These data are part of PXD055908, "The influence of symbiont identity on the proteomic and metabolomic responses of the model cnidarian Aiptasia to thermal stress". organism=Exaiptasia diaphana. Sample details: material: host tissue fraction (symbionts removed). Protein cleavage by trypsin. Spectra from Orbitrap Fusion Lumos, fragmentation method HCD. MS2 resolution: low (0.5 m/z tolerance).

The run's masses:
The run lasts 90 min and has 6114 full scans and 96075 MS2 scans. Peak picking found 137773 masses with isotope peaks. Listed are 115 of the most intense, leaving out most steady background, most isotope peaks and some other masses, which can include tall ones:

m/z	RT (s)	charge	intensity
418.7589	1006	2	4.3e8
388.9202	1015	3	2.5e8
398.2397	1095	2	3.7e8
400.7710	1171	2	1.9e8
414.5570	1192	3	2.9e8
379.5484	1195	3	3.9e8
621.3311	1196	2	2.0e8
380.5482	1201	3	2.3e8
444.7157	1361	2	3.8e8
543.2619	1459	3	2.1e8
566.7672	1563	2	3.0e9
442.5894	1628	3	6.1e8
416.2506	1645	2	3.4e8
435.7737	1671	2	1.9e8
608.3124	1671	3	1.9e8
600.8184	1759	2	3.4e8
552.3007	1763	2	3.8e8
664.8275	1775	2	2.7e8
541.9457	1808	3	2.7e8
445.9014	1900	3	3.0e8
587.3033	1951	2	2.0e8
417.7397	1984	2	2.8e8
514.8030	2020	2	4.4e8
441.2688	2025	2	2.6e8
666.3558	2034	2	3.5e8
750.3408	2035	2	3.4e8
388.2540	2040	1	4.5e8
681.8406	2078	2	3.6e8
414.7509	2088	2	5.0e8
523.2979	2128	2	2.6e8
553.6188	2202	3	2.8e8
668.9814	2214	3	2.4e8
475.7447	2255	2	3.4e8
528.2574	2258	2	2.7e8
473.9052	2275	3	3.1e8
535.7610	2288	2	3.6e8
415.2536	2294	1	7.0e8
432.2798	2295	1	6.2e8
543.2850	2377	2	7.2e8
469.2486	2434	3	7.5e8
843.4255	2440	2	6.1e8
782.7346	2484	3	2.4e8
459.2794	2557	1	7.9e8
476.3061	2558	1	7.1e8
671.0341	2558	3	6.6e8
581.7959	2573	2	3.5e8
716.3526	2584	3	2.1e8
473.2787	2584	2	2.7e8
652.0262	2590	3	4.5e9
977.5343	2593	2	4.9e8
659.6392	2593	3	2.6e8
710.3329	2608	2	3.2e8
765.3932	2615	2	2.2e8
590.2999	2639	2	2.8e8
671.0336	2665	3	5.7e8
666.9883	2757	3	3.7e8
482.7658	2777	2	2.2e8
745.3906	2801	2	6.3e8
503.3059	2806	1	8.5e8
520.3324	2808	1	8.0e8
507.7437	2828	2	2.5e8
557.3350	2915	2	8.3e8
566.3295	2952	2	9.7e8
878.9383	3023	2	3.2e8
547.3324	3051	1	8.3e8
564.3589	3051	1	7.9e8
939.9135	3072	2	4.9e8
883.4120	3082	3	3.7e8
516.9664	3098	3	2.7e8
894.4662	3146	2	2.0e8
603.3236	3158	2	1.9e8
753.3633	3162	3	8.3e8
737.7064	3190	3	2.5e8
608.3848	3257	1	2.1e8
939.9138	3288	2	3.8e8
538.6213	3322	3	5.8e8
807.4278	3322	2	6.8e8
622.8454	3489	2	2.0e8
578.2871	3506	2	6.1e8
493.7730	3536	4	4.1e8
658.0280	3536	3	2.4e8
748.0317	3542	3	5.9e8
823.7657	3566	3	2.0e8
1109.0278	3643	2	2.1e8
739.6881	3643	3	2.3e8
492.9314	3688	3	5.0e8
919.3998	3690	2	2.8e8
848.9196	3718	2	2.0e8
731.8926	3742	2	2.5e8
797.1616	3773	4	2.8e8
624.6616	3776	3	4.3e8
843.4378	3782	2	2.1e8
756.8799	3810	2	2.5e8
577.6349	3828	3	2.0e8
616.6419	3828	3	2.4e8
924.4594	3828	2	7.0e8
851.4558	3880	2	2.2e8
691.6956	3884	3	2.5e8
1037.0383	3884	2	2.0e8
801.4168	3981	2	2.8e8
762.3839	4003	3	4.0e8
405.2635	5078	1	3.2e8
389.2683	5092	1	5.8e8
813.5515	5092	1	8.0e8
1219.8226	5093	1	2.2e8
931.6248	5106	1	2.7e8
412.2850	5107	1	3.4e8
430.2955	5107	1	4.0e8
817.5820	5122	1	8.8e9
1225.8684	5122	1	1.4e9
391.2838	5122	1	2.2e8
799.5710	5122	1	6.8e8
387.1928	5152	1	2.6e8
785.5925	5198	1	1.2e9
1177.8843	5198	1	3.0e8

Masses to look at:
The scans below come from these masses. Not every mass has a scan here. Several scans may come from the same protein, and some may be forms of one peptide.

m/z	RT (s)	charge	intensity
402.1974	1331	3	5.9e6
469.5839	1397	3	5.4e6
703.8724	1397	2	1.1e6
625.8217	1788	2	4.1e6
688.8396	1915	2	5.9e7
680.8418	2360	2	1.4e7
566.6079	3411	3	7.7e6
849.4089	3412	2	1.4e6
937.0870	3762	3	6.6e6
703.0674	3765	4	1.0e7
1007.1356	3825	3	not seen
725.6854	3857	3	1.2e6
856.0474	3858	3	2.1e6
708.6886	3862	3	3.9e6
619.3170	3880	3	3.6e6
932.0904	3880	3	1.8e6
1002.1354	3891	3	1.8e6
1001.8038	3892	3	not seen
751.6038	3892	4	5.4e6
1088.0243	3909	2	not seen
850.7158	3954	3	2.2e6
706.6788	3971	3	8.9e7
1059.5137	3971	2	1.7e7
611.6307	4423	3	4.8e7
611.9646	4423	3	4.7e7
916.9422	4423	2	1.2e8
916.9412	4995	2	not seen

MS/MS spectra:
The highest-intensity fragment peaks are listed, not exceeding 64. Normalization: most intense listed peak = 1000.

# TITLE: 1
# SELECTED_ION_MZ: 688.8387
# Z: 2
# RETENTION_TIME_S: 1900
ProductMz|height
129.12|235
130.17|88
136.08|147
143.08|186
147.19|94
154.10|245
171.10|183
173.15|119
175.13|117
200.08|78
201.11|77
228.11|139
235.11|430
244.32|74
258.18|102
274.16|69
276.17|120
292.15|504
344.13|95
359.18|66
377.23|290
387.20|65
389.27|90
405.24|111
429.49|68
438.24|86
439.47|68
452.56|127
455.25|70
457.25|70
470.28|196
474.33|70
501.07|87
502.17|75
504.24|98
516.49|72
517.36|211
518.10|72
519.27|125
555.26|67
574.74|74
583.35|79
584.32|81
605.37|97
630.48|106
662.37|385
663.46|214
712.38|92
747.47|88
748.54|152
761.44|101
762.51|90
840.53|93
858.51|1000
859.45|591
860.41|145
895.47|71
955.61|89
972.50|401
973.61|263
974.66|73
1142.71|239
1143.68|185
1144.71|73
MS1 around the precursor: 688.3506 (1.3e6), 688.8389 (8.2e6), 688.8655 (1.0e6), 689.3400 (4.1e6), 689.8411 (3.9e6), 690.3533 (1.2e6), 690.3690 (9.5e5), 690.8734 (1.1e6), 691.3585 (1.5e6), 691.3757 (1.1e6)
Best hit: SM[Oxidation]GLNPVGTDIEK
Estimated confidence: firm, 99%
Annotated peaks:
y1 +K	147.19
y2 +E	276.17
y3 +I	389.27
y4 +D	504.24
y5 +T	605.37
y6 +G	662.37
y7 +V	761.44
y8 +P	858.51
y9 +N	972.50
y11 +GL	1142.71
b2 +SM[Oxidation]	235.11
b3 +G	292.15
b4 +L	405.24
b5 +N	519.27
y1-H2O	129.12
y2-H2O	258.18
y8-H2O	840.53
b3-H2O	274.16
b4-H2O	387.20
a4	377.23
y6 iso1	663.46
y8 iso1	859.45
y9 iso1	973.61
y11 iso1	1143.68

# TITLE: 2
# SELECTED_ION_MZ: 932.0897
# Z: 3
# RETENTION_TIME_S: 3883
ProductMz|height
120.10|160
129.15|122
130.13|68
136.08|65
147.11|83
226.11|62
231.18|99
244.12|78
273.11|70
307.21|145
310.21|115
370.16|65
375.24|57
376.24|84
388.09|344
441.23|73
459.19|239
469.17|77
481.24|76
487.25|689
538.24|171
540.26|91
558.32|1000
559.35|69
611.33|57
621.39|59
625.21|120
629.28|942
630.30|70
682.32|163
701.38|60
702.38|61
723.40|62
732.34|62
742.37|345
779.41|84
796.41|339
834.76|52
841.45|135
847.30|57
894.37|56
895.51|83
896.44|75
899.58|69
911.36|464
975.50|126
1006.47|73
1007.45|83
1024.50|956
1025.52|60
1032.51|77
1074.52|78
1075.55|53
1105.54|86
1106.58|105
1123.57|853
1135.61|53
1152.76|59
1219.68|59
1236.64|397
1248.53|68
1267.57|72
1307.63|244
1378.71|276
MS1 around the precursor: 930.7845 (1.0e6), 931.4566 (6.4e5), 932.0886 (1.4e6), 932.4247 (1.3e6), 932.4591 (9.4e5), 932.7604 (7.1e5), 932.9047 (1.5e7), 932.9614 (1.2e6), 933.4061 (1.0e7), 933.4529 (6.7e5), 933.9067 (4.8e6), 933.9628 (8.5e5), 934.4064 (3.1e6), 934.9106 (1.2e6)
Best hit: DKMDEINDAFSLFDQEGDGKLDYK picked at isotope +1
Estimated confidence: firm, 99%
Annotated peaks:
y1 +K	147.11
y2 +Y	310.21
y4 +LD	538.24
y6 +GK	723.40
y8 +GD	895.51
y9 +E	1024.50
y11 +DQ	1267.57
b2 +DK	244.12
b3 +M	375.24
b6 +DEI	732.34
b8++ +ND	481.24
b9 +A	1032.51
y1-H2O	129.15
y9-H2O	1006.47
y9-NH3	1007.45
y10-NH3	1135.61
b2-H2O	226.11
b11-H2O	1248.53
F immonium	120.10
Y immonium	136.08
y9 iso1	1025.52

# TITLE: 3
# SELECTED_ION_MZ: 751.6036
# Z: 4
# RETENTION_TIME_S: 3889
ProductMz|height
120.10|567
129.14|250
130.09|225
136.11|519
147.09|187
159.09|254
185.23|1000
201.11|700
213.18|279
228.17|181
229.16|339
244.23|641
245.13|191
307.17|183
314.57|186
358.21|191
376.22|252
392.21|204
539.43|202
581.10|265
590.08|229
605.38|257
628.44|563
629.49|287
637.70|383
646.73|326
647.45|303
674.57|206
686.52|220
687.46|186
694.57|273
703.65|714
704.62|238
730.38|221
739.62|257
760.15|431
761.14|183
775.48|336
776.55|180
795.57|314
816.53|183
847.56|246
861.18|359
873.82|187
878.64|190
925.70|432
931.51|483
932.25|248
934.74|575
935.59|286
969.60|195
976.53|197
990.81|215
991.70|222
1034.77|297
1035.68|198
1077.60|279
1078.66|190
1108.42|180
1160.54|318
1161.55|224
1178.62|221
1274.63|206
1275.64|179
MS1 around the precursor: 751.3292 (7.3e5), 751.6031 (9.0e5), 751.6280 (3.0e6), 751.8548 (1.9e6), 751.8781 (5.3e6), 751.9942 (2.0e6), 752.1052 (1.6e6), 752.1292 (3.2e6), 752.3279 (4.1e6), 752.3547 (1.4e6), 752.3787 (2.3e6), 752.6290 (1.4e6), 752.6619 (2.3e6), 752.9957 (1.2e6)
Best hit: MDEINDAFSLFDQEGDGKLDYKDIPK
Estimated confidence: firm, 99%
Annotated peaks:
y1 +K	147.09
y2 +P	244.23
y7	878.64
y13++	739.62
y15++ +DQ	861.18
y16++ +F	934.74
y17++ +L	990.81
y18++ +S	1034.77
b3 +MDE	376.22
y1-H2O	129.14
y11-NH3	1274.63
y13-H2O++	730.38
b2-H2O	229.16
b3-H2O	358.21
y19++ or a10	1108.42
F immonium	120.10
Y immonium	136.11
y11-NH3 iso1	1275.64

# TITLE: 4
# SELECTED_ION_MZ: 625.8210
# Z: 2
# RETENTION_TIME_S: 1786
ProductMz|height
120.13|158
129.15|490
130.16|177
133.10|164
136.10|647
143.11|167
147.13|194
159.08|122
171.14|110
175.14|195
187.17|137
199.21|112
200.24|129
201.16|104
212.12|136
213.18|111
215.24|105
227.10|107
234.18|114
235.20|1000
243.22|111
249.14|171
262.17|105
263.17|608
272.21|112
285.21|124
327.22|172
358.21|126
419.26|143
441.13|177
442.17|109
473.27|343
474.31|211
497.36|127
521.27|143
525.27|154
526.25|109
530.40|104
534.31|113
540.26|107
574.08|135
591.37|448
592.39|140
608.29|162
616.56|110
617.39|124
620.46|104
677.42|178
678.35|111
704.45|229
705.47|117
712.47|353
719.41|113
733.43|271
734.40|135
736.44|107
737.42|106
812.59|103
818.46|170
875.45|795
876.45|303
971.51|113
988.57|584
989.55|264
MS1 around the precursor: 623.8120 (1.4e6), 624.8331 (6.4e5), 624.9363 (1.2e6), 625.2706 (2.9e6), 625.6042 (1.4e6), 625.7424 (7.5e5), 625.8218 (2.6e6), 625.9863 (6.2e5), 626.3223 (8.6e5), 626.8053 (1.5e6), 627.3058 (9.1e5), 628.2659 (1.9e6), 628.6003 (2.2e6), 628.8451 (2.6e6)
Best hit: VYIGNLGDNASK
Estimated confidence: firm, 99%
Annotated peaks:
y1 +K	147.13
y2 +S	234.18
y4 +NA	419.26
y5 +D	534.31
y6 +G	591.37
y7 +L	704.45
y8 +N	818.46
y9 +G	875.45
y10 +I	988.57
b2 +VY	263.17
y1-H2O	129.15
y10-NH3	971.51
b3-H2O	358.21
b5-NH3	530.40
a2	235.20
Y immonium	136.10
y6 iso1	592.39
y7 iso1	705.47
y9 iso1	876.45
y10 iso1	989.55

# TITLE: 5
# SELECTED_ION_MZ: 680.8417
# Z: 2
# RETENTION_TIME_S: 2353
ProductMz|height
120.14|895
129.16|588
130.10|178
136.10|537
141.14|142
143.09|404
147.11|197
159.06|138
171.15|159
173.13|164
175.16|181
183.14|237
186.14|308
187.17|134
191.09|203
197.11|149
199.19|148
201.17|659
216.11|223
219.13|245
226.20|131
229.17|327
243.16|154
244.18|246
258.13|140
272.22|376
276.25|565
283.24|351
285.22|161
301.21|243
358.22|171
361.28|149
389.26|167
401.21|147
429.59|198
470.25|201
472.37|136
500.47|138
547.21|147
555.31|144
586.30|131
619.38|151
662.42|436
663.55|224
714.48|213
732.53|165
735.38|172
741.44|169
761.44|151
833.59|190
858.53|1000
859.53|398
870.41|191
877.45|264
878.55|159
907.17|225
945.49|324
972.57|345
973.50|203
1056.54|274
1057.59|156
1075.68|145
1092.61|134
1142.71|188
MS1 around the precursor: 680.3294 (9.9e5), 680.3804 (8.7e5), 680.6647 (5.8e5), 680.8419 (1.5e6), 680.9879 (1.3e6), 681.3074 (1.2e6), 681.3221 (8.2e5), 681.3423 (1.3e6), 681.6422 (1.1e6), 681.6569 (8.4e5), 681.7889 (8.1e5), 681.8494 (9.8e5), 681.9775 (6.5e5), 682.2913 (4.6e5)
Against scan 1, this peptide measures about 15.99 Da lighter. Recurring here: scan 1's y1, y2, y6, y7, y8, y9 and y11. Shifted by that mass: that scan's b2 to 219.13.
Best hit: SMGLNPVGTDIEK
Estimated confidence: firm, 99%
Annotated peaks:
y1 +K	147.11
y2 +E	276.25
y6	662.42
y7 +V	761.44
y8 +P	858.53
y9 +N	972.57
y11 +GL	1142.71
b2 +SM	219.13
y1-H2O	129.16
b2-H2O	201.17
b3-H2O	258.13
a2	191.09
a4	361.28
b4 or y3	389.26
y6 iso1	663.55
y8 iso1	859.53
y9 iso1	973.50

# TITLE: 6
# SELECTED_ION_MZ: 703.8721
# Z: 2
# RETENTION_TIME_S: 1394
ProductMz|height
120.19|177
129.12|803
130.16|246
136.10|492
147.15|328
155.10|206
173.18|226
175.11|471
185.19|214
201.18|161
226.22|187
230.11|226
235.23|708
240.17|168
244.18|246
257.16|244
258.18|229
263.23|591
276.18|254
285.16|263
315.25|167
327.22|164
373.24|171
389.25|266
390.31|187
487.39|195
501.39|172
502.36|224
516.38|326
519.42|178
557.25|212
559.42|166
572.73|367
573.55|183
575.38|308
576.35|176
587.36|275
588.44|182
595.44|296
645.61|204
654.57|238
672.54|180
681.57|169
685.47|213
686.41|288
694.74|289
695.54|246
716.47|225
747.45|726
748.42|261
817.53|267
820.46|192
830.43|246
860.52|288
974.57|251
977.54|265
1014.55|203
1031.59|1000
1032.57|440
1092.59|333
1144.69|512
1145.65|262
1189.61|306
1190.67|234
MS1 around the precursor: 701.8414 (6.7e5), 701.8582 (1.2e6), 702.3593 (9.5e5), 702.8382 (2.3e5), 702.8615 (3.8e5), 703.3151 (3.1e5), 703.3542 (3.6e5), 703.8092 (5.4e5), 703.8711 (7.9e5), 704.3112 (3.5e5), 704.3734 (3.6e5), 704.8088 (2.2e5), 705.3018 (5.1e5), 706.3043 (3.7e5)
Against scan 4, the neutral mass is about 156.10 Da heavier. Recurring here: that scan's b2. Shifted by that mass: that scan's y2 to 390.31 (y3 here), y4 to 575.38 (y5 here), y6 to 747.45 (y7 here), y7 to 860.52 (y8 here), y8 to 974.57 (y9 here).
Best hit: VYIGNLGDNASKR
Estimated confidence: firm, 99%
Annotated peaks:
y1 +R	175.11
y3 +SK	390.31
y5 +NA	575.38
y7 +GD	747.45
y8 +L	860.52
y9 +N	974.57
y10 +G	1031.59
y10++	516.38
y11 +I	1144.69
y11++	572.73
y12++ +Y	654.57
b2 +VY	263.23
y2-H2O	285.16
y3-NH3	373.24
y10-NH3	1014.55
a2	235.23
a5	519.42
Y immonium	136.10
y7 iso1	748.42
y10 iso1	1032.57
y11 iso1	1145.65

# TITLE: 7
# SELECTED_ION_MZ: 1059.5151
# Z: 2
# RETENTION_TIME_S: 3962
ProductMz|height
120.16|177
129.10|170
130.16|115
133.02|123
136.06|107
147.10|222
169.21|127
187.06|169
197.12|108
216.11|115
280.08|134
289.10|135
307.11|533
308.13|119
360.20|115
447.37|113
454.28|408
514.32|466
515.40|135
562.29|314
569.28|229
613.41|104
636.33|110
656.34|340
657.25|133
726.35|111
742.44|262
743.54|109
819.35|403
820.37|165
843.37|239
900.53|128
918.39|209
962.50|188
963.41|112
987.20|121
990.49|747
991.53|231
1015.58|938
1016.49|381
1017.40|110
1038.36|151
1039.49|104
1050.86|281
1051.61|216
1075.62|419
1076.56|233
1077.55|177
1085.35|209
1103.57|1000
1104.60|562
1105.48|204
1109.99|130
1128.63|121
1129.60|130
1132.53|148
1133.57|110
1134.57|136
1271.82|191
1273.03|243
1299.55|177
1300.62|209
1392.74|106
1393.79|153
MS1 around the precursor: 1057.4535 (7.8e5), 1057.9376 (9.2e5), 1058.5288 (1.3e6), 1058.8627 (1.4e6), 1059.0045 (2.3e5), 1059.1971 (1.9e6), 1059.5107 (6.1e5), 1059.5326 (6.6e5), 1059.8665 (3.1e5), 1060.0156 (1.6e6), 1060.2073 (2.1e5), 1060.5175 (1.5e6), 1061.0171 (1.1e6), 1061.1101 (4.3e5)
Best hit: ERIDVETFLPVYSDFC[Carbamidomethyl]K
Estimated confidence: firm, 99%
Annotated peaks:
y1 +K	147.10
y2 +C[Carbamidomethyl]	307.11
y3 +F	454.28
y4 +D	569.28
y5 +S	656.34
y6 +Y	819.35
y7 +V	918.39
y8 +P	1015.58
y9 +L	1128.63
b4	514.32
b5 +V	613.41
b6 +E	742.44
b7 +T	843.37
b8 +F	990.49
b9 +L	1103.57
y1-H2O	129.10
y2-H2O	289.10
a8	962.50
a9	1075.62
F immonium	120.16
Y immonium	136.06
b4 iso1	515.40
y5 iso1	657.25
b6 iso1	743.54
y6 iso1	820.37
b8 iso1	991.53
y8 iso1	1016.49
b9 iso1	1104.60

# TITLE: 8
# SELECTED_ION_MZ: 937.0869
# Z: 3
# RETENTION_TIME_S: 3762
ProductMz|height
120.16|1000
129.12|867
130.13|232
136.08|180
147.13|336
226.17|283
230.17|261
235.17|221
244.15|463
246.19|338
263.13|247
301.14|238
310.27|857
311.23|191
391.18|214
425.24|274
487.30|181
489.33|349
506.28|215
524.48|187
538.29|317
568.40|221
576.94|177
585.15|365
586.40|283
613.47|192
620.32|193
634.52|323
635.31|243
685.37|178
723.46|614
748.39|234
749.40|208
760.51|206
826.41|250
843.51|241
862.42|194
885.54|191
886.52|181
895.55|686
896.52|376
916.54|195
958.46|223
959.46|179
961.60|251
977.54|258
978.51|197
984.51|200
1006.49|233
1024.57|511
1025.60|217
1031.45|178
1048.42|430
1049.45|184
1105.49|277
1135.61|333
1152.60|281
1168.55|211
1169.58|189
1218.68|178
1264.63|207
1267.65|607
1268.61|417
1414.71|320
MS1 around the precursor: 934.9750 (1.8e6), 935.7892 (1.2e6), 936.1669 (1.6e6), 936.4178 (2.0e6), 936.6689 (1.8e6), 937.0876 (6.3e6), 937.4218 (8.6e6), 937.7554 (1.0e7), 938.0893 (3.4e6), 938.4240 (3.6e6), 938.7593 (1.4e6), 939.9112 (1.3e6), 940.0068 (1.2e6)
Best hit: DKM[Oxidation]DEINDAFSLFDQEGDGKLDYK
Estimated confidence: firm, 99%
Annotated peaks:
y1 +K	147.13
y2 +Y	310.27
y3 +D	425.24
y4 +L	538.29
y6 +GK	723.46
y8 +GD	895.55
y9 +E	1024.57
y10 +Q	1152.60
y10++	576.94
y11 +D	1267.65
y11++	634.52
y12 +F	1414.71
b2 +DK	244.15
b3 +M[Oxidation]	391.18
b4 +D	506.28
b6 +EI	748.39
b7 +N	862.42
b8++ +D	489.33
b9 +A	1048.42
y1-H2O	129.12
y9-H2O	1006.49
y10-NH3	1135.61
b2-H2O	226.17
b11-H2O	1264.63
b17-H2O++ or b8	977.54
b9-NH3 or y18++	1031.45
F immonium	120.16
Y immonium	136.08
y8 iso1	896.52
y9 iso1	1025.60
b9 iso1	1049.45
y11 iso1	1268.61

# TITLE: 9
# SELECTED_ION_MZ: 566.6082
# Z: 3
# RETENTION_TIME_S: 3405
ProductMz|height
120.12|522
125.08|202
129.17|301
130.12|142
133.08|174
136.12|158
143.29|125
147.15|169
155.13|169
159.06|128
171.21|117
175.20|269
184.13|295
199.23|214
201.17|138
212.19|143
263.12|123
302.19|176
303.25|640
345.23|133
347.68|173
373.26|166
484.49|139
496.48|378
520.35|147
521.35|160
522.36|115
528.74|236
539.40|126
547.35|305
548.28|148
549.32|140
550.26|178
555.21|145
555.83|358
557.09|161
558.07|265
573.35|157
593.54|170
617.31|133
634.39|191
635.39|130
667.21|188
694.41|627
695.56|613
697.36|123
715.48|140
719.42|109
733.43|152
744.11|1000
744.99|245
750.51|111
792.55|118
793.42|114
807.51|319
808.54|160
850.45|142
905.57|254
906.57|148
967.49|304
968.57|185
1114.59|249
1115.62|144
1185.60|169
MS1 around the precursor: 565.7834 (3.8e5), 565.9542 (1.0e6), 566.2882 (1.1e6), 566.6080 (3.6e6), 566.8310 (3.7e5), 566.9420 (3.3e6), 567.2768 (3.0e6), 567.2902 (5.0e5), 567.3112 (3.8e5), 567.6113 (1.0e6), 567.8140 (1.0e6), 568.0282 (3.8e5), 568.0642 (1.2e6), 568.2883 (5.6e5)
Best hit: NPPGFAFC[Carbamidomethyl]IFEDKR
Estimated confidence: firm, 99%
Annotated peaks:
y1 +R	175.20
y2 +K	303.25
y4 +ED	547.35
y5 +F	694.41
y5++	347.68
y6 +I	807.51
y7 +C[Carbamidomethyl]	967.49
y7++	484.49
y8 +F	1114.59
y8++	558.07
y9 +A	1185.60
y9++	593.54
y10++ +F	667.21
y12++ +PG	744.11
y12+++	496.48
y13++ +P	792.55
b2 +NP	212.19
a2	184.13
F immonium	120.12
y4 iso1	548.28
y6 iso1	808.54
y7 iso1	968.57
y8 iso1	1115.62

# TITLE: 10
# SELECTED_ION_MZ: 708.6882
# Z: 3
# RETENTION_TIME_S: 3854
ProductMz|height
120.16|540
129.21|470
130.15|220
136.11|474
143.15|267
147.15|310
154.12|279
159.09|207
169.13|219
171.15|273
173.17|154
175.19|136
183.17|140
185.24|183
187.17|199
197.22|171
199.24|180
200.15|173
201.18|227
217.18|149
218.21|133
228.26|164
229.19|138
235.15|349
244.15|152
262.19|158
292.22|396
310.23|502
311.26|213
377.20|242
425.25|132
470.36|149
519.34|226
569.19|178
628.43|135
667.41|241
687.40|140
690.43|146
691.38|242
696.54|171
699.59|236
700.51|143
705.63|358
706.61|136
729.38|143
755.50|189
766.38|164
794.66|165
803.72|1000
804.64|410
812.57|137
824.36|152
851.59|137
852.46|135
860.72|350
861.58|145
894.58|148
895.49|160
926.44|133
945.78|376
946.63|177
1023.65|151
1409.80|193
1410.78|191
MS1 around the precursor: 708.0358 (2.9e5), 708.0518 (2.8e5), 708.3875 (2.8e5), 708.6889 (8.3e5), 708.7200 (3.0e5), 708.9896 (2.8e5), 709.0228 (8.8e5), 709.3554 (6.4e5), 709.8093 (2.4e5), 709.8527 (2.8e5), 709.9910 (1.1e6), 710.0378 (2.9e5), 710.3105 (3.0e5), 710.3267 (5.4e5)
Compared with scan 1, the neutral mass is about 747.38 Da heavier. Recurring here: scan 1's b2, b5 and y1. Moved by the same mass: scan 1's y2 to 1023.65 (y8 here), y6 to 1409.80 (y12 here).
Best hit: SM[Oxidation]GLNPVGTDIEKVLEDYK
Estimated confidence: firm, 99%
Annotated peaks:
y1 +K	147.15
y2 +Y	310.23
y3 +D	425.25
y5 +LE	667.41
y6 +V	766.38
y7 +K	894.58
y8 +E	1023.65
y9++ +I	569.19
y12 +GTD	1409.80
y12++	705.63
y14++ +PV	803.72
y15++ +N	860.72
y17++ +GL	945.78
b2 +SM[Oxidation]	235.15
b5 +GLN	519.34
b14++	729.38
y1-H2O	129.21
y12-H2O++	696.54
y14-H2O++	794.66
y15-H2O++	851.59
b2-H2O	217.18
a7	687.40
b3 or y2-H2O	292.22
Y immonium	136.11
y12 iso1	1410.78

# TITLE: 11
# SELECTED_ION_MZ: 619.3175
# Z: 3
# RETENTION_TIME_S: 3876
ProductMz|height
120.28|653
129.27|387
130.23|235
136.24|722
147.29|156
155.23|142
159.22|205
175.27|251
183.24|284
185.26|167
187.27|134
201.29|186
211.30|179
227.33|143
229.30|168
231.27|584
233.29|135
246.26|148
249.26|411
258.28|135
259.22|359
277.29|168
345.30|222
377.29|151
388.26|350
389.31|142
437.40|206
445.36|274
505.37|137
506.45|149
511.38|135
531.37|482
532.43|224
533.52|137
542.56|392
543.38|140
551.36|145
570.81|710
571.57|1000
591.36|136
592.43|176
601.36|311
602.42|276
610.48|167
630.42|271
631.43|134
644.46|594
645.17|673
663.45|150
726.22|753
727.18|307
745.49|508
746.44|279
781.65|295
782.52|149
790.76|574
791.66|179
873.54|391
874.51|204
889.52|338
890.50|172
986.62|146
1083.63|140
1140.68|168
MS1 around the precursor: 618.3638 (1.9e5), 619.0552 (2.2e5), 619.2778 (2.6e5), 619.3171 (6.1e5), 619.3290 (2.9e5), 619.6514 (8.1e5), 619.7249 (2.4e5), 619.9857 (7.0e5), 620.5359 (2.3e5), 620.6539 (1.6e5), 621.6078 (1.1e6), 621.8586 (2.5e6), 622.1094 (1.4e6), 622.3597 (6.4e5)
Best hit: EFEYFGPLKDVWVAR
Estimated confidence: firm, 99%
Annotated peaks:
y1 +R	175.27
y2 +A	246.26
y3 +V	345.30
y4 +W	531.37
y5 +V	630.42
y6 +D	745.49
y7 +K	873.54
y7++	437.40
y8 +L	986.62
y9 +P	1083.63
y9++	542.56
y10 +G	1140.68
y10++	570.81
y11++ +F	644.46
y12++ +Y	726.22
y13++ +E	790.76
b2 +EF	277.29
b11++	663.45
y13-H2O++	781.65
b2-H2O	259.22
b3-H2O	388.26
b4-H2O	551.36
a2	249.26
F immonium	120.28
Y immonium	136.24
W immonium	159.22
y4 iso1	532.43
y5 iso1	631.43
y6 iso1	746.44
y7 iso1	874.51

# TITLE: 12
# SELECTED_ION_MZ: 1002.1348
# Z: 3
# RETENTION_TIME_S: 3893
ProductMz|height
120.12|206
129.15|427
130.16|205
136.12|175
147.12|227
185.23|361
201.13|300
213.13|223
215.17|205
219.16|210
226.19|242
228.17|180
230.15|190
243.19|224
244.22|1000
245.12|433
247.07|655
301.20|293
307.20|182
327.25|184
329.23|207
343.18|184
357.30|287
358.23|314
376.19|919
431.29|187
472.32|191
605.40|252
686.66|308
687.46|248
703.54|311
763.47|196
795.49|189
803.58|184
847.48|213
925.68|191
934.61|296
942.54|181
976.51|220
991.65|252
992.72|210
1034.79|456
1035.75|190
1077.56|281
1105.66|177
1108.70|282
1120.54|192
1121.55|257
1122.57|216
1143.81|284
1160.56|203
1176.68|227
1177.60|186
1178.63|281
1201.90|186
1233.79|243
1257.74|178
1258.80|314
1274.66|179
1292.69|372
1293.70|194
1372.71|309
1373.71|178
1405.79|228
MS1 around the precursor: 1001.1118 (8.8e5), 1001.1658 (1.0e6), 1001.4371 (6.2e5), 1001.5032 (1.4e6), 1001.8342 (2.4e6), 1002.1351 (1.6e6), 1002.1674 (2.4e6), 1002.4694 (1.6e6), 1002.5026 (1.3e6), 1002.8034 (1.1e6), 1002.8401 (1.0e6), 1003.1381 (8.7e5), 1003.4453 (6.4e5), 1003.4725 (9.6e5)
Best hit: MDEINDAFSLFDQEGDGKLDYKDIPK picked at isotope +1
Estimated confidence: good, 95%
Annotated peaks:
y1 +K	147.12
y2 +P	244.22
y3 +I	357.30
y4 +D	472.32
y6 +YK	763.47
y8 +LD	991.65
y10 +GK	1176.68
y14++	803.58
y16++ +FD	934.61
y18++ +SL	1034.79
y20++ +AF	1143.81
b2 +MD	247.07
b3 +E	376.19
y1-H2O	129.15
y2-H2O	226.19
y11-NH3	1274.66
y16-H2O++	925.68
b3-H2O	358.23
b22-H2O++	1257.74
a2	219.16
F immonium	120.12
Y immonium	136.12
y10 iso1	1177.60

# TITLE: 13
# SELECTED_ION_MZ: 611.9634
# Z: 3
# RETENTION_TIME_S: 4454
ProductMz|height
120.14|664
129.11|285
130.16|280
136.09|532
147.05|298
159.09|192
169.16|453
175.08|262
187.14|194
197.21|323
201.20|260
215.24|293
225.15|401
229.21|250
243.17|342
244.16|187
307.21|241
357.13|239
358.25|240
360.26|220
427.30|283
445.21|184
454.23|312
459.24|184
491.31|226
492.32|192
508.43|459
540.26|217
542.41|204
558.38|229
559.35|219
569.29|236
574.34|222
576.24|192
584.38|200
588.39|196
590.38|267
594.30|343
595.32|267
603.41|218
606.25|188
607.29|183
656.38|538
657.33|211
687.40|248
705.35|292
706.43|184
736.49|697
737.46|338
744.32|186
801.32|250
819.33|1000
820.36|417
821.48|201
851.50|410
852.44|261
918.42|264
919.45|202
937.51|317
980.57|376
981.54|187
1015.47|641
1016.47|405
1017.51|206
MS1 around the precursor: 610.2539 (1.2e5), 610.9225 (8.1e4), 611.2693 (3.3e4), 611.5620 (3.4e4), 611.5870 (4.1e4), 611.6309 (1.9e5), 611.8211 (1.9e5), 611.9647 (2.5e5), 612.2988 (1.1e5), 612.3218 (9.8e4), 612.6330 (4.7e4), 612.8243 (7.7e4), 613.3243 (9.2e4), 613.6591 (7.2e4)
Best hit: IDVETFLPVYSDFC[Carbamidomethyl]K picked at isotope +1
Estimated confidence: firm, 99%
Annotated peaks:
y1 +K	147.05
y2 +C[Carbamidomethyl]	307.21
y3 +F	454.23
y4 +D	569.29
y5 +S	656.38
y6 +Y	819.33
y7 +V	918.42
y8 +P	1015.47
y8++	508.43
b2 +ID	229.21
b5 +VET	558.38
b6 +F	705.35
y1-H2O	129.11
y6-H2O	801.32
b5-H2O	540.26
b6-H2O	687.40
a2	201.20
F immonium	120.14
Y immonium	136.09
y5 iso1	657.33
y6 iso1	820.36
y8 iso1	1016.47

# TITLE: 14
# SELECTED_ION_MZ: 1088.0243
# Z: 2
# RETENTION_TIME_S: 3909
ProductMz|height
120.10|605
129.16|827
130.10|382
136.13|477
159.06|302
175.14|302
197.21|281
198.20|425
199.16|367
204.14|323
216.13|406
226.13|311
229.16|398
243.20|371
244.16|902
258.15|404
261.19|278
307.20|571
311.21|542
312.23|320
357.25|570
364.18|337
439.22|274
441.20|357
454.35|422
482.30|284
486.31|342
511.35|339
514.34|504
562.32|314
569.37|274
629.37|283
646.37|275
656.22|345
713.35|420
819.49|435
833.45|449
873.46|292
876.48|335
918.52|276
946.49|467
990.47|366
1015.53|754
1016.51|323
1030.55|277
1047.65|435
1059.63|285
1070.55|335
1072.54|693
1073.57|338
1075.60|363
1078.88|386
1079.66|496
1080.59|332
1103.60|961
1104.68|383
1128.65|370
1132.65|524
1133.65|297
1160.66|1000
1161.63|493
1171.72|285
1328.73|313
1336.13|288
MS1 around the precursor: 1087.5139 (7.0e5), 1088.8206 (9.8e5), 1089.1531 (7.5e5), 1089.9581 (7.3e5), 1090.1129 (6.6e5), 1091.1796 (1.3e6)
Best hit: unassigned

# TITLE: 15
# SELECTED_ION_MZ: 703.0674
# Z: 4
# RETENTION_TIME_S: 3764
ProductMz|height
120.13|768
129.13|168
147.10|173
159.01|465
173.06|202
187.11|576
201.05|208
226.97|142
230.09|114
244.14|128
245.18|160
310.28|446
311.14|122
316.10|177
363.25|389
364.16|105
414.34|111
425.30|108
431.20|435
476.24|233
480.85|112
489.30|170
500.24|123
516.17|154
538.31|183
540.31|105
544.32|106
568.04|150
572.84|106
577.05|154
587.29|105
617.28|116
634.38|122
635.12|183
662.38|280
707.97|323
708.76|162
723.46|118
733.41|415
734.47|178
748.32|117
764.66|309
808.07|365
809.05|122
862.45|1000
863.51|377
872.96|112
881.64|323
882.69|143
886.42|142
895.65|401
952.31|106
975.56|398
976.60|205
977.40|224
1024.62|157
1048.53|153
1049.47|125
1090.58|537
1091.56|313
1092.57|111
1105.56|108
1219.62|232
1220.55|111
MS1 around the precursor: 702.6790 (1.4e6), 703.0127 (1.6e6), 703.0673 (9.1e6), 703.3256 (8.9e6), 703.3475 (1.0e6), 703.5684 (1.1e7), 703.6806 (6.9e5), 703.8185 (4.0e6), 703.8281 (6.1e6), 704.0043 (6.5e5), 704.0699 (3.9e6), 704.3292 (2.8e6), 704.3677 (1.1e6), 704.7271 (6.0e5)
Same neutral mass as scan 8, in a different charge state and at about the same time. Recurring here: scan 8's y2, y3, y4, y6, y8, y9, y10++ and y11++.
Best hit: DKM[Oxidation]DEINDAFSLFDQEGDGKLDYK
Estimated confidence: firm, 99%
Annotated peaks:
y1 +K	147.10
y2 +Y	310.28
y3 +D	425.30
y4 +L	538.31
y6 +GK	723.46
y8 +GD	895.65
y9 +E	1024.62
y10++ +Q	577.05
y11++ +D	634.38
y12++ +F	707.97
y13++ +L	764.66
y14++ +S	808.07
y15++ +F	881.64
b2 +DK	244.14
b5 +M[Oxidation]DE	635.12
b6 +I	748.32
b7 +N	862.45
b8 +D	977.40
b9 +A	1048.53
y1-H2O	129.13
b5-H2O	617.28
a3	363.25
b8++ or b4-NH3	489.30
F immonium	120.13
b7 iso1	863.51
b9 iso1	1049.47

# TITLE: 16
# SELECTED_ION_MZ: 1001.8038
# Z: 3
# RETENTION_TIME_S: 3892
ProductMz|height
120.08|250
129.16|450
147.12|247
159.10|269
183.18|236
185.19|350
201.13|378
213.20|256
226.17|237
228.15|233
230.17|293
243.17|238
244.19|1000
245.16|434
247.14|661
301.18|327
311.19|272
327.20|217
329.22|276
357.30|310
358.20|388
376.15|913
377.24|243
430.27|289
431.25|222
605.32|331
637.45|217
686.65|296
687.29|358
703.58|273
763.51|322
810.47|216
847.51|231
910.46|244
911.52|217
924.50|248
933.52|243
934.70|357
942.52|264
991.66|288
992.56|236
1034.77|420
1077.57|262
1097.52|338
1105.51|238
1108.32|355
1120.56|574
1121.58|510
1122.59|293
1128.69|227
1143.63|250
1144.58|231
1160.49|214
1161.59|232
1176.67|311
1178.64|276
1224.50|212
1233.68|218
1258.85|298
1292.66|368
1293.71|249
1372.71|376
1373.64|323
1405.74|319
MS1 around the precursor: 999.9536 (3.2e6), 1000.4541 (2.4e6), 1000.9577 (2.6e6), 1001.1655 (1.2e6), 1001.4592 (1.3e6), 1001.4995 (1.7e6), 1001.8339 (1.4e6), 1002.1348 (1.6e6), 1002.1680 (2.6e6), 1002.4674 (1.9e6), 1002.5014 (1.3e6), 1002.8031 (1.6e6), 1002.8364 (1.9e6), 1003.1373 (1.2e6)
Same neutral mass as scan 3, in a different charge state and at about the same time. Shared peaks include scan 3's b3, y1, y2, y16++ and y18++.
Best hit: MDEINDAFSLFDQEGDGKLDYKDIPK
Estimated confidence: firm, 99%
Annotated peaks:
y1 +K	147.12
y2 +P	244.19
y3 +I	357.30
y6 +YKD	763.51
y8 +LD	991.66
y10 +GK	1176.67
y16++	934.70
y18++ +SL	1034.77
y19++ +F	1108.32
y20++ +A	1143.63
b2 +MD	247.14
b3 +E	376.15
y1-H2O	129.16
y2-H2O	226.17
F immonium	120.08
b3 iso1	377.24

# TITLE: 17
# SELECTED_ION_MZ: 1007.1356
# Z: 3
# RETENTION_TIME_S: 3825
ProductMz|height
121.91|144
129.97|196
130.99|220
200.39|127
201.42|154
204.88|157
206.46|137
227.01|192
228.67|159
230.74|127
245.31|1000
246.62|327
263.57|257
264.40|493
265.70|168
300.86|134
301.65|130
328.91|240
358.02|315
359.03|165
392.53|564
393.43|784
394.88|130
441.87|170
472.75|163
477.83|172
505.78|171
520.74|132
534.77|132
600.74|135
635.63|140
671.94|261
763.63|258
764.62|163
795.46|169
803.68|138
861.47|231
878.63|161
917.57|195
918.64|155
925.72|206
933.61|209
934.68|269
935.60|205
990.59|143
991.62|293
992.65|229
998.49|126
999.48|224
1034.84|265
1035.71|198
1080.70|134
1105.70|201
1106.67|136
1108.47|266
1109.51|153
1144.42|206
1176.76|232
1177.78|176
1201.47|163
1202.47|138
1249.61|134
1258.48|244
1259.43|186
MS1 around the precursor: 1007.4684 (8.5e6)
Compared with scan 16, the neutral mass is about 16.00 Da heavier. Recurring here: that scan's y6, y8, y10, y16++, y18++ and y19++. Shifted by that mass: that scan's b3 to 392.53.
Best hit: M[Oxidation]DEINDAFSLFDQEGDGKLDYKDIPK
Estimated confidence: firm, 99%
Annotated peaks:
y5++	300.86
y6 +Y	763.63
y7 +D	878.63
y8 +L	991.62
y10 +GK	1176.76
y14++	803.68
y16++ +FD	934.68
y18++ +SL	1034.84
y19++ +F	1108.47
y21++ +DA	1201.47
y22++ +N	1258.48
b3 +M[Oxidation]DE	392.53
b2-H2O	245.31
y6 iso1	764.62
y8 iso1	992.65
y10 iso1	1177.78

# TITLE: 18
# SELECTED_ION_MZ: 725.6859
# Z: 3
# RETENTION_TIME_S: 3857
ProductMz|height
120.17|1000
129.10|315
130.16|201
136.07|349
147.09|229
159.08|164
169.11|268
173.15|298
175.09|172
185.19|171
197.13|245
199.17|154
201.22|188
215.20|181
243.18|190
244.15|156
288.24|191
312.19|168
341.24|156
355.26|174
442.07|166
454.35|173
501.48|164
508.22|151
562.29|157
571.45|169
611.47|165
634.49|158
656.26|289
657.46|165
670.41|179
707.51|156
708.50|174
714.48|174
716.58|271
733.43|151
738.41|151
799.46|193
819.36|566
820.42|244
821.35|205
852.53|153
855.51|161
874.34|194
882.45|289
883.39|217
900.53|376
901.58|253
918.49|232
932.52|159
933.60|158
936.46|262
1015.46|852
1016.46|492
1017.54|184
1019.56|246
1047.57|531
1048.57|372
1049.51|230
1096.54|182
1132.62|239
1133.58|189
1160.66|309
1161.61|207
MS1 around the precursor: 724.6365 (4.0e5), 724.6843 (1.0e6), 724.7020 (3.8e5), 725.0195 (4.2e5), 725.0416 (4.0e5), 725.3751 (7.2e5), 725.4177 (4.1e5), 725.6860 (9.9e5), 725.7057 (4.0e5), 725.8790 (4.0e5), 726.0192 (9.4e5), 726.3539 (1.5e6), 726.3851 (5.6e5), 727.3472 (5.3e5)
Best hit: E[Carbamidomethyl]RIDVETFLPVYSDFC[Carbamidomethyl]K
Estimated confidence: tentative, 40%
Lower-ranked matches: [Carbamidomethyl]-ERIDVETFLPVYSDFC[Carbamidomethyl]K, speculative, 30%; another sequence or form, speculative, 30%
Annotated peaks for the first candidate:
y1 +K	147.09
y3 +FC[Carbamidomethyl]	454.35
y5 +SD	656.26
y6 +Y	819.36
y7 +V	918.49
y8 +P	1015.46
y8++	508.22
b4	571.45
b5 +V	670.41
b6 +E	799.46
b7 +T	900.53
b8 +F	1047.57
b9 +L	1160.66
y1-H2O	129.10
b7-H2O	882.45
a1	159.08
F immonium	120.17
Y immonium	136.07
y6 iso1	820.42
b7 iso1	901.58
y8 iso1	1016.46
b8 iso1	1048.57
b9 iso1	1161.61

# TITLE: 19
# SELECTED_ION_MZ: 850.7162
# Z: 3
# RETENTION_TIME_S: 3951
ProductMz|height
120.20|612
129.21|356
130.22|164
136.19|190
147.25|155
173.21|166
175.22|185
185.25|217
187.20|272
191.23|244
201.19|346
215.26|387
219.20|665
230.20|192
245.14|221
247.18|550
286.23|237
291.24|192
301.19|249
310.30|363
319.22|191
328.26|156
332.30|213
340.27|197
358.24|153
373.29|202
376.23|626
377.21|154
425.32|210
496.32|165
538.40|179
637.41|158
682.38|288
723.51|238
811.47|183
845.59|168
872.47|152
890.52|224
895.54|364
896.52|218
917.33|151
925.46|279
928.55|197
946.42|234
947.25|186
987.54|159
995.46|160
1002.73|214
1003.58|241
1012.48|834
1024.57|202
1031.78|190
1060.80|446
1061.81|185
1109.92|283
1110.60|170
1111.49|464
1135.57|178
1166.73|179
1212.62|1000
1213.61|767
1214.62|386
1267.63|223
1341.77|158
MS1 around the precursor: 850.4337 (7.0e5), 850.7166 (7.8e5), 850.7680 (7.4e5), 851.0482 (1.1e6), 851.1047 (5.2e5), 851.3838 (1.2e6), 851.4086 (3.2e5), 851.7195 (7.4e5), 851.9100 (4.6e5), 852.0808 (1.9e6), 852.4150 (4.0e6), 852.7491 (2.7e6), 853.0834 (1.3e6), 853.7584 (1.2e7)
Against scan 3, the neutral mass is about 453.26 Da lighter. Shared peaks include that scan's b3 and y1. Shifted by that mass: that scan's y7 to 425.32 (y3 here).
Best hit: MDEINDAFSLFDQEGDGKLDYK
Estimated confidence: firm, 99%
Annotated peaks:
y1 +K	147.25
y2 +Y	310.30
y3 +D	425.32
y4 +L	538.40
y6 +GK	723.51
y8 +GD	895.54
y9 +E	1024.57
y11 +DQ	1267.63
y16++	917.33
y18++ +ND	1031.78
b2 +MD	247.18
b3 +E	376.23
y1-H2O	129.21
y10-NH3	1135.57
y15-H2O++	872.47
b3-H2O	358.24
a2	219.20
a9	995.46
F immonium	120.20
Y immonium	136.19
b3 iso1	377.21
y8 iso1	896.52

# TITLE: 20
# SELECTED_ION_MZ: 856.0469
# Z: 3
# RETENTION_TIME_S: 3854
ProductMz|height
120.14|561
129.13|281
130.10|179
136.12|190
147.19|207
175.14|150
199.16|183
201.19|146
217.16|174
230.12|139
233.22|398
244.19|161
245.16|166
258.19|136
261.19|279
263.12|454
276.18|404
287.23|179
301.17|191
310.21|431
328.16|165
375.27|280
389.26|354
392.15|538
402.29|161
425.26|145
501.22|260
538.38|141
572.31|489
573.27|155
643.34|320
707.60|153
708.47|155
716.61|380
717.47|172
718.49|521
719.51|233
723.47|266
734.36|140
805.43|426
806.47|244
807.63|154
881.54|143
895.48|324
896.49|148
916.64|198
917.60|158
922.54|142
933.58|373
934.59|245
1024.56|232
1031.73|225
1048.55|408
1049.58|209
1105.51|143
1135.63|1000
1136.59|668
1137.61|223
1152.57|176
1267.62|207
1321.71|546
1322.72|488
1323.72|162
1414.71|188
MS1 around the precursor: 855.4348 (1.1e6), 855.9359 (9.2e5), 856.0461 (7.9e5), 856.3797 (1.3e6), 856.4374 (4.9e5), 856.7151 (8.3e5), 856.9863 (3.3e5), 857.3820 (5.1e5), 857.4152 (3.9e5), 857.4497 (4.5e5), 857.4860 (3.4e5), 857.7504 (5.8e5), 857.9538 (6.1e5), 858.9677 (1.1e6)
Compared with scan 19, the neutral mass is about 15.99 Da heavier. The peaks in common include scan 19's y2, y3, y4, y6, y8, y9, y11 and y18++. Shifted by that mass: scan 19's b2 to 263.12, b3 to 392.15.
Best hit: M[Oxidation]DEINDAFSLFDQEGDGKLDYK
Estimated confidence: firm, 99%
Annotated peaks:
y1 +K	147.19
y2 +Y	310.21
y3 +D	425.26
y4 +L	538.38
y6 +GK	723.47
y8 +GD	895.48
y9 +E	1024.56
y11 +DQ	1267.62
y15++	881.54
y18++ +NDA	1031.73
b2 +M[Oxidation]D	263.12
b3 +E	392.15
b6 +IND	734.36
b7 +A	805.43
b16++	922.54
y1-H2O	129.13
b2-H2O	245.16
y10 or b10	1152.57
y12 or b12	1414.71
F immonium	120.14
Y immonium	136.12
b7 iso1	806.47
y8 iso1	896.49

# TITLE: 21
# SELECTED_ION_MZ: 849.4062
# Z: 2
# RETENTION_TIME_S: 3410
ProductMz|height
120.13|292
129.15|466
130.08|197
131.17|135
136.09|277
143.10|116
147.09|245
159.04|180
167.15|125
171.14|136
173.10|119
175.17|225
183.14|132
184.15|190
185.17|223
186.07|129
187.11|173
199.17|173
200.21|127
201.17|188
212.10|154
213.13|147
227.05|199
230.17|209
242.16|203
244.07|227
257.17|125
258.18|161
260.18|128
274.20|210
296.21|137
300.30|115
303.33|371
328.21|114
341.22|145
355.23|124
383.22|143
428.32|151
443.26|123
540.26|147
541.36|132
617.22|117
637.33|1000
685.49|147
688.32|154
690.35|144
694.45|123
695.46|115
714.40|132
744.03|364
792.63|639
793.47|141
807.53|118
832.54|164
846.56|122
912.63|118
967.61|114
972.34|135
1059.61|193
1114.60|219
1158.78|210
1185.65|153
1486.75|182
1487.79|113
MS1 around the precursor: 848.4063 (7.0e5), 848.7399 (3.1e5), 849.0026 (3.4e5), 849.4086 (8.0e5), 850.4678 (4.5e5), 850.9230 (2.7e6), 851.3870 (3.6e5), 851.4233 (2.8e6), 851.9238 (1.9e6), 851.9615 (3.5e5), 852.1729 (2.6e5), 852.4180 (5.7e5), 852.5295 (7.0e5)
Same neutral mass as scan 9, in a different charge state and at about the same time. The peaks in common include scan 9's y2, y5, y6, y7, y8, y9, y12++ and y13++.
Best hit: NPPGFAFC[Carbamidomethyl]IFEDKR
Estimated confidence: firm, 99%
Annotated peaks:
y1 +R	175.17
y2 +K	303.33
y5 +FED	694.45
y6 +I	807.53
y7 +C[Carbamidomethyl]	967.61
y8 +F	1114.60
y9 +A	1185.65
y12 +PGF	1486.75
y12++	744.03
y13++ +P	792.63
b2 +NP	212.10
b7-NH3	714.40
a2	184.15
F immonium	120.13
y12 iso1	1487.79

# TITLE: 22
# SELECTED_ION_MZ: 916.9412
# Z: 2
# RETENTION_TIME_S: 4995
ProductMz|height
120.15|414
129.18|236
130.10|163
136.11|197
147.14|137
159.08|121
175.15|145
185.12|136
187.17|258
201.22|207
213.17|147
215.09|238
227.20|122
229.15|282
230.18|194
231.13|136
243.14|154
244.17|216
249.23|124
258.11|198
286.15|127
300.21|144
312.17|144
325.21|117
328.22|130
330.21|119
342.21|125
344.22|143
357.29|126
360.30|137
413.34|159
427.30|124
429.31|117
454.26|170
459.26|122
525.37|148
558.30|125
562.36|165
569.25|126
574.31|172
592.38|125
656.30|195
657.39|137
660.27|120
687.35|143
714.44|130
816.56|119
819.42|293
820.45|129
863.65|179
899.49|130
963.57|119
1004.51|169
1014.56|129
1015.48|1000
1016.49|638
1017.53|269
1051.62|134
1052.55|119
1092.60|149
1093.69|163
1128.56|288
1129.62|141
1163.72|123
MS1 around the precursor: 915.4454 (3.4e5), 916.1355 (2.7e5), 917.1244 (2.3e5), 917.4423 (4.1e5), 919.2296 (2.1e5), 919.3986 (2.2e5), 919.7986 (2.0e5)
Against scan 7, the neutral mass is about 285.15 Da lighter. Shared peaks include scan 7's y1, y3, y4, y5, y6, y8 and y9. Shifted by that mass: scan 7's b4 to 229.15 (b2 here), b5 to 328.22 (b3 here), b7 to 558.30 (b5 here).
Best hit: IDVETFLPVYSDFC[Carbamidomethyl]K
Estimated confidence: firm, 99%
Annotated peaks:
y1 +K	147.14
y3 +FC[Carbamidomethyl]	454.26
y4 +D	569.25
y5 +S	656.30
y6 +Y	819.42
y8 +PV	1015.48
y9 +L	1128.56
b2 +ID	229.15
b3 +V	328.22
b5 +ET	558.30
b9	1014.56
y1-H2O	129.18
b6-H2O	687.35
a2	201.22
a3	300.21
a4	429.31
F immonium	120.15
Y immonium	136.11
y6 iso1	820.45
y8 iso1	1016.49
y9 iso1	1129.62

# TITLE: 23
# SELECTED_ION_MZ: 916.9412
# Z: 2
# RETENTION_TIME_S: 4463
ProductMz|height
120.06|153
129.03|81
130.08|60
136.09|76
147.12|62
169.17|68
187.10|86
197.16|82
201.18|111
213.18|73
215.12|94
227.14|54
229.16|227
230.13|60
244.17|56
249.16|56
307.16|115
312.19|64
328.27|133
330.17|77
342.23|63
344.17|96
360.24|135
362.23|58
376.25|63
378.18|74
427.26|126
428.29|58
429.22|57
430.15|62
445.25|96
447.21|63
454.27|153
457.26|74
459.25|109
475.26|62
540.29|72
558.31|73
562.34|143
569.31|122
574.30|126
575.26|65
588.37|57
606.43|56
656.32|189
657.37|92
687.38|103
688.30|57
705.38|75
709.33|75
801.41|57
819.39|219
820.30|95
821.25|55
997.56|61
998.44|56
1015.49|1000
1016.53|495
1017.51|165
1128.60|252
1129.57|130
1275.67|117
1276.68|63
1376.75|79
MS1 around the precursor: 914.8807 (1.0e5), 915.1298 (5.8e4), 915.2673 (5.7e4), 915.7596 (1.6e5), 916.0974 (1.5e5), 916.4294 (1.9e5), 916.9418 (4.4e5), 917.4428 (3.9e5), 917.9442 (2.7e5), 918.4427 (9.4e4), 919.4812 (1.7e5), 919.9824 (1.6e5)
The same precursor as scan 22, but 9 min earlier. The peaks in common include scan 22's b5, y1, y3, y4, y5, y6, y8 and y9.
Best hit: IDVETFLPVYSDFC[Carbamidomethyl]K
Estimated confidence: firm, 99%
Annotated peaks:
y1 +K	147.12
y2 +C[Carbamidomethyl]	307.16
y3 +F	454.27
y4 +D	569.31
y5 +S	656.32
y6 +Y	819.39
y8 +PV	1015.49
y9 +L	1128.60
y10 +F	1275.67
y11 +T	1376.75
b2 +ID	229.16
b3 +V	328.27
b4 +E	457.26
b5 +T	558.31
b6 +F	705.38
b5-H2O	540.29
b6-H2O	687.38
a2	201.18
F immonium	120.06
Y immonium	136.09
y5 iso1	657.37
b6-H2O iso1	688.30
y6 iso1	820.30
y8 iso1	1016.53
y9 iso1	1129.57
y10 iso1	1276.68

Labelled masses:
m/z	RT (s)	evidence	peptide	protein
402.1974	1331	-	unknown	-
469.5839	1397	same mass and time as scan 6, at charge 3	VYIGNLGDNASKR	Uncharacterized protein (A0A913WYX0)
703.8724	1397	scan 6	VYIGNLGDNASKR	Uncharacterized protein (A0A913WYX0)
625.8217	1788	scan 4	VYIGNLGDNASK	Uncharacterized protein (A0A913WYX0)
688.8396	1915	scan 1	SM[Oxidation]GLNPVGTDIEK	EF-hand domain-containing protein (A0A913X7K1)
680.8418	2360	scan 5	SMGLNPVGTDIEK	EF-hand domain-containing protein (A0A913X7K1)
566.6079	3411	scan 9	NPPGFAFC[Carbamidomethyl]IFEDKR	Uncharacterized protein (A0A913WYX0)
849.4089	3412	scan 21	NPPGFAFC[Carbamidomethyl]IFEDKR	Uncharacterized protein (A0A913WYX0)
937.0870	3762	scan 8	DKM[Oxidation]DEINDAFSLFDQEGDGKLDYK	EF-hand domain-containing protein (A0A913X7K1)
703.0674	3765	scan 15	DKM[Oxidation]DEINDAFSLFDQEGDGKLDYK	EF-hand domain-containing protein (A0A913X7K1)
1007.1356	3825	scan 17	M[Oxidation]DEINDAFSLFDQEGDGKLDYKDIPK	EF-hand domain-containing protein (A0A913X7K1)
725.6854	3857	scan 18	E[Carbamidomethyl]RIDVETFLPVYSDFC[Carbamidomethyl]K (only a guess)	EF-hand domain-containing protein (A0A913X7K1), if the peptide is right
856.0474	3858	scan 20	M[Oxidation]DEINDAFSLFDQEGDGKLDYK	EF-hand domain-containing protein (A0A913X7K1)
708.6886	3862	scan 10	SM[Oxidation]GLNPVGTDIEKVLEDYK	EF-hand domain-containing protein (A0A913X7K1)
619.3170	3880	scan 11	EFEYFGPLKDVWVAR	Uncharacterized protein (A0A913WYX0)
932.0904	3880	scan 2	DKMDEINDAFSLFDQEGDGKLDYK picked at isotope +1	EF-hand domain-containing protein (A0A913X7K1)
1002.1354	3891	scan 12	MDEINDAFSLFDQEGDGKLDYKDIPK picked at isotope +1	EF-hand domain-containing protein (A0A913X7K1)
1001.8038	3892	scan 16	MDEINDAFSLFDQEGDGKLDYKDIPK	EF-hand domain-containing protein (A0A913X7K1)
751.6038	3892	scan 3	MDEINDAFSLFDQEGDGKLDYKDIPK	EF-hand domain-containing protein (A0A913X7K1)
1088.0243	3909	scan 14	unknown	-
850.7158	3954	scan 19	MDEINDAFSLFDQEGDGKLDYK	EF-hand domain-containing protein (A0A913X7K1)
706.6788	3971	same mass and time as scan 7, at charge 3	ERIDVETFLPVYSDFC[Carbamidomethyl]K	EF-hand domain-containing protein (A0A913X7K1)
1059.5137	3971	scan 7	ERIDVETFLPVYSDFC[Carbamidomethyl]K	EF-hand domain-containing protein (A0A913X7K1)
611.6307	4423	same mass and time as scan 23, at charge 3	IDVETFLPVYSDFC[Carbamidomethyl]K	EF-hand domain-containing protein (A0A913X7K1)
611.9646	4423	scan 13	IDVETFLPVYSDFC[Carbamidomethyl]K picked at isotope +1	EF-hand domain-containing protein (A0A913X7K1)
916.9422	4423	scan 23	IDVETFLPVYSDFC[Carbamidomethyl]K	EF-hand domain-containing protein (A0A913X7K1)
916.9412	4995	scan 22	IDVETFLPVYSDFC[Carbamidomethyl]K	EF-hand domain-containing protein (A0A913X7K1)

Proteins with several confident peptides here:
- Scans 1, 2, 3, 5, 7, 8, 10, 12, 13, 15, 16, 17, 19, 20, 22 and 23: 7 peptides of EF-hand domain-containing protein (A0A913X7K1). These scans cover residues 7-34, 38-56 and 59-75 of its 148 residues. Scan 18 may belong here too.
- Scans 4, 6, 9, 11 and 21: 4 peptides of Uncharacterized protein (A0A913WYX0). These scans cover residues 7-19 and 24-52 of its 219 residues.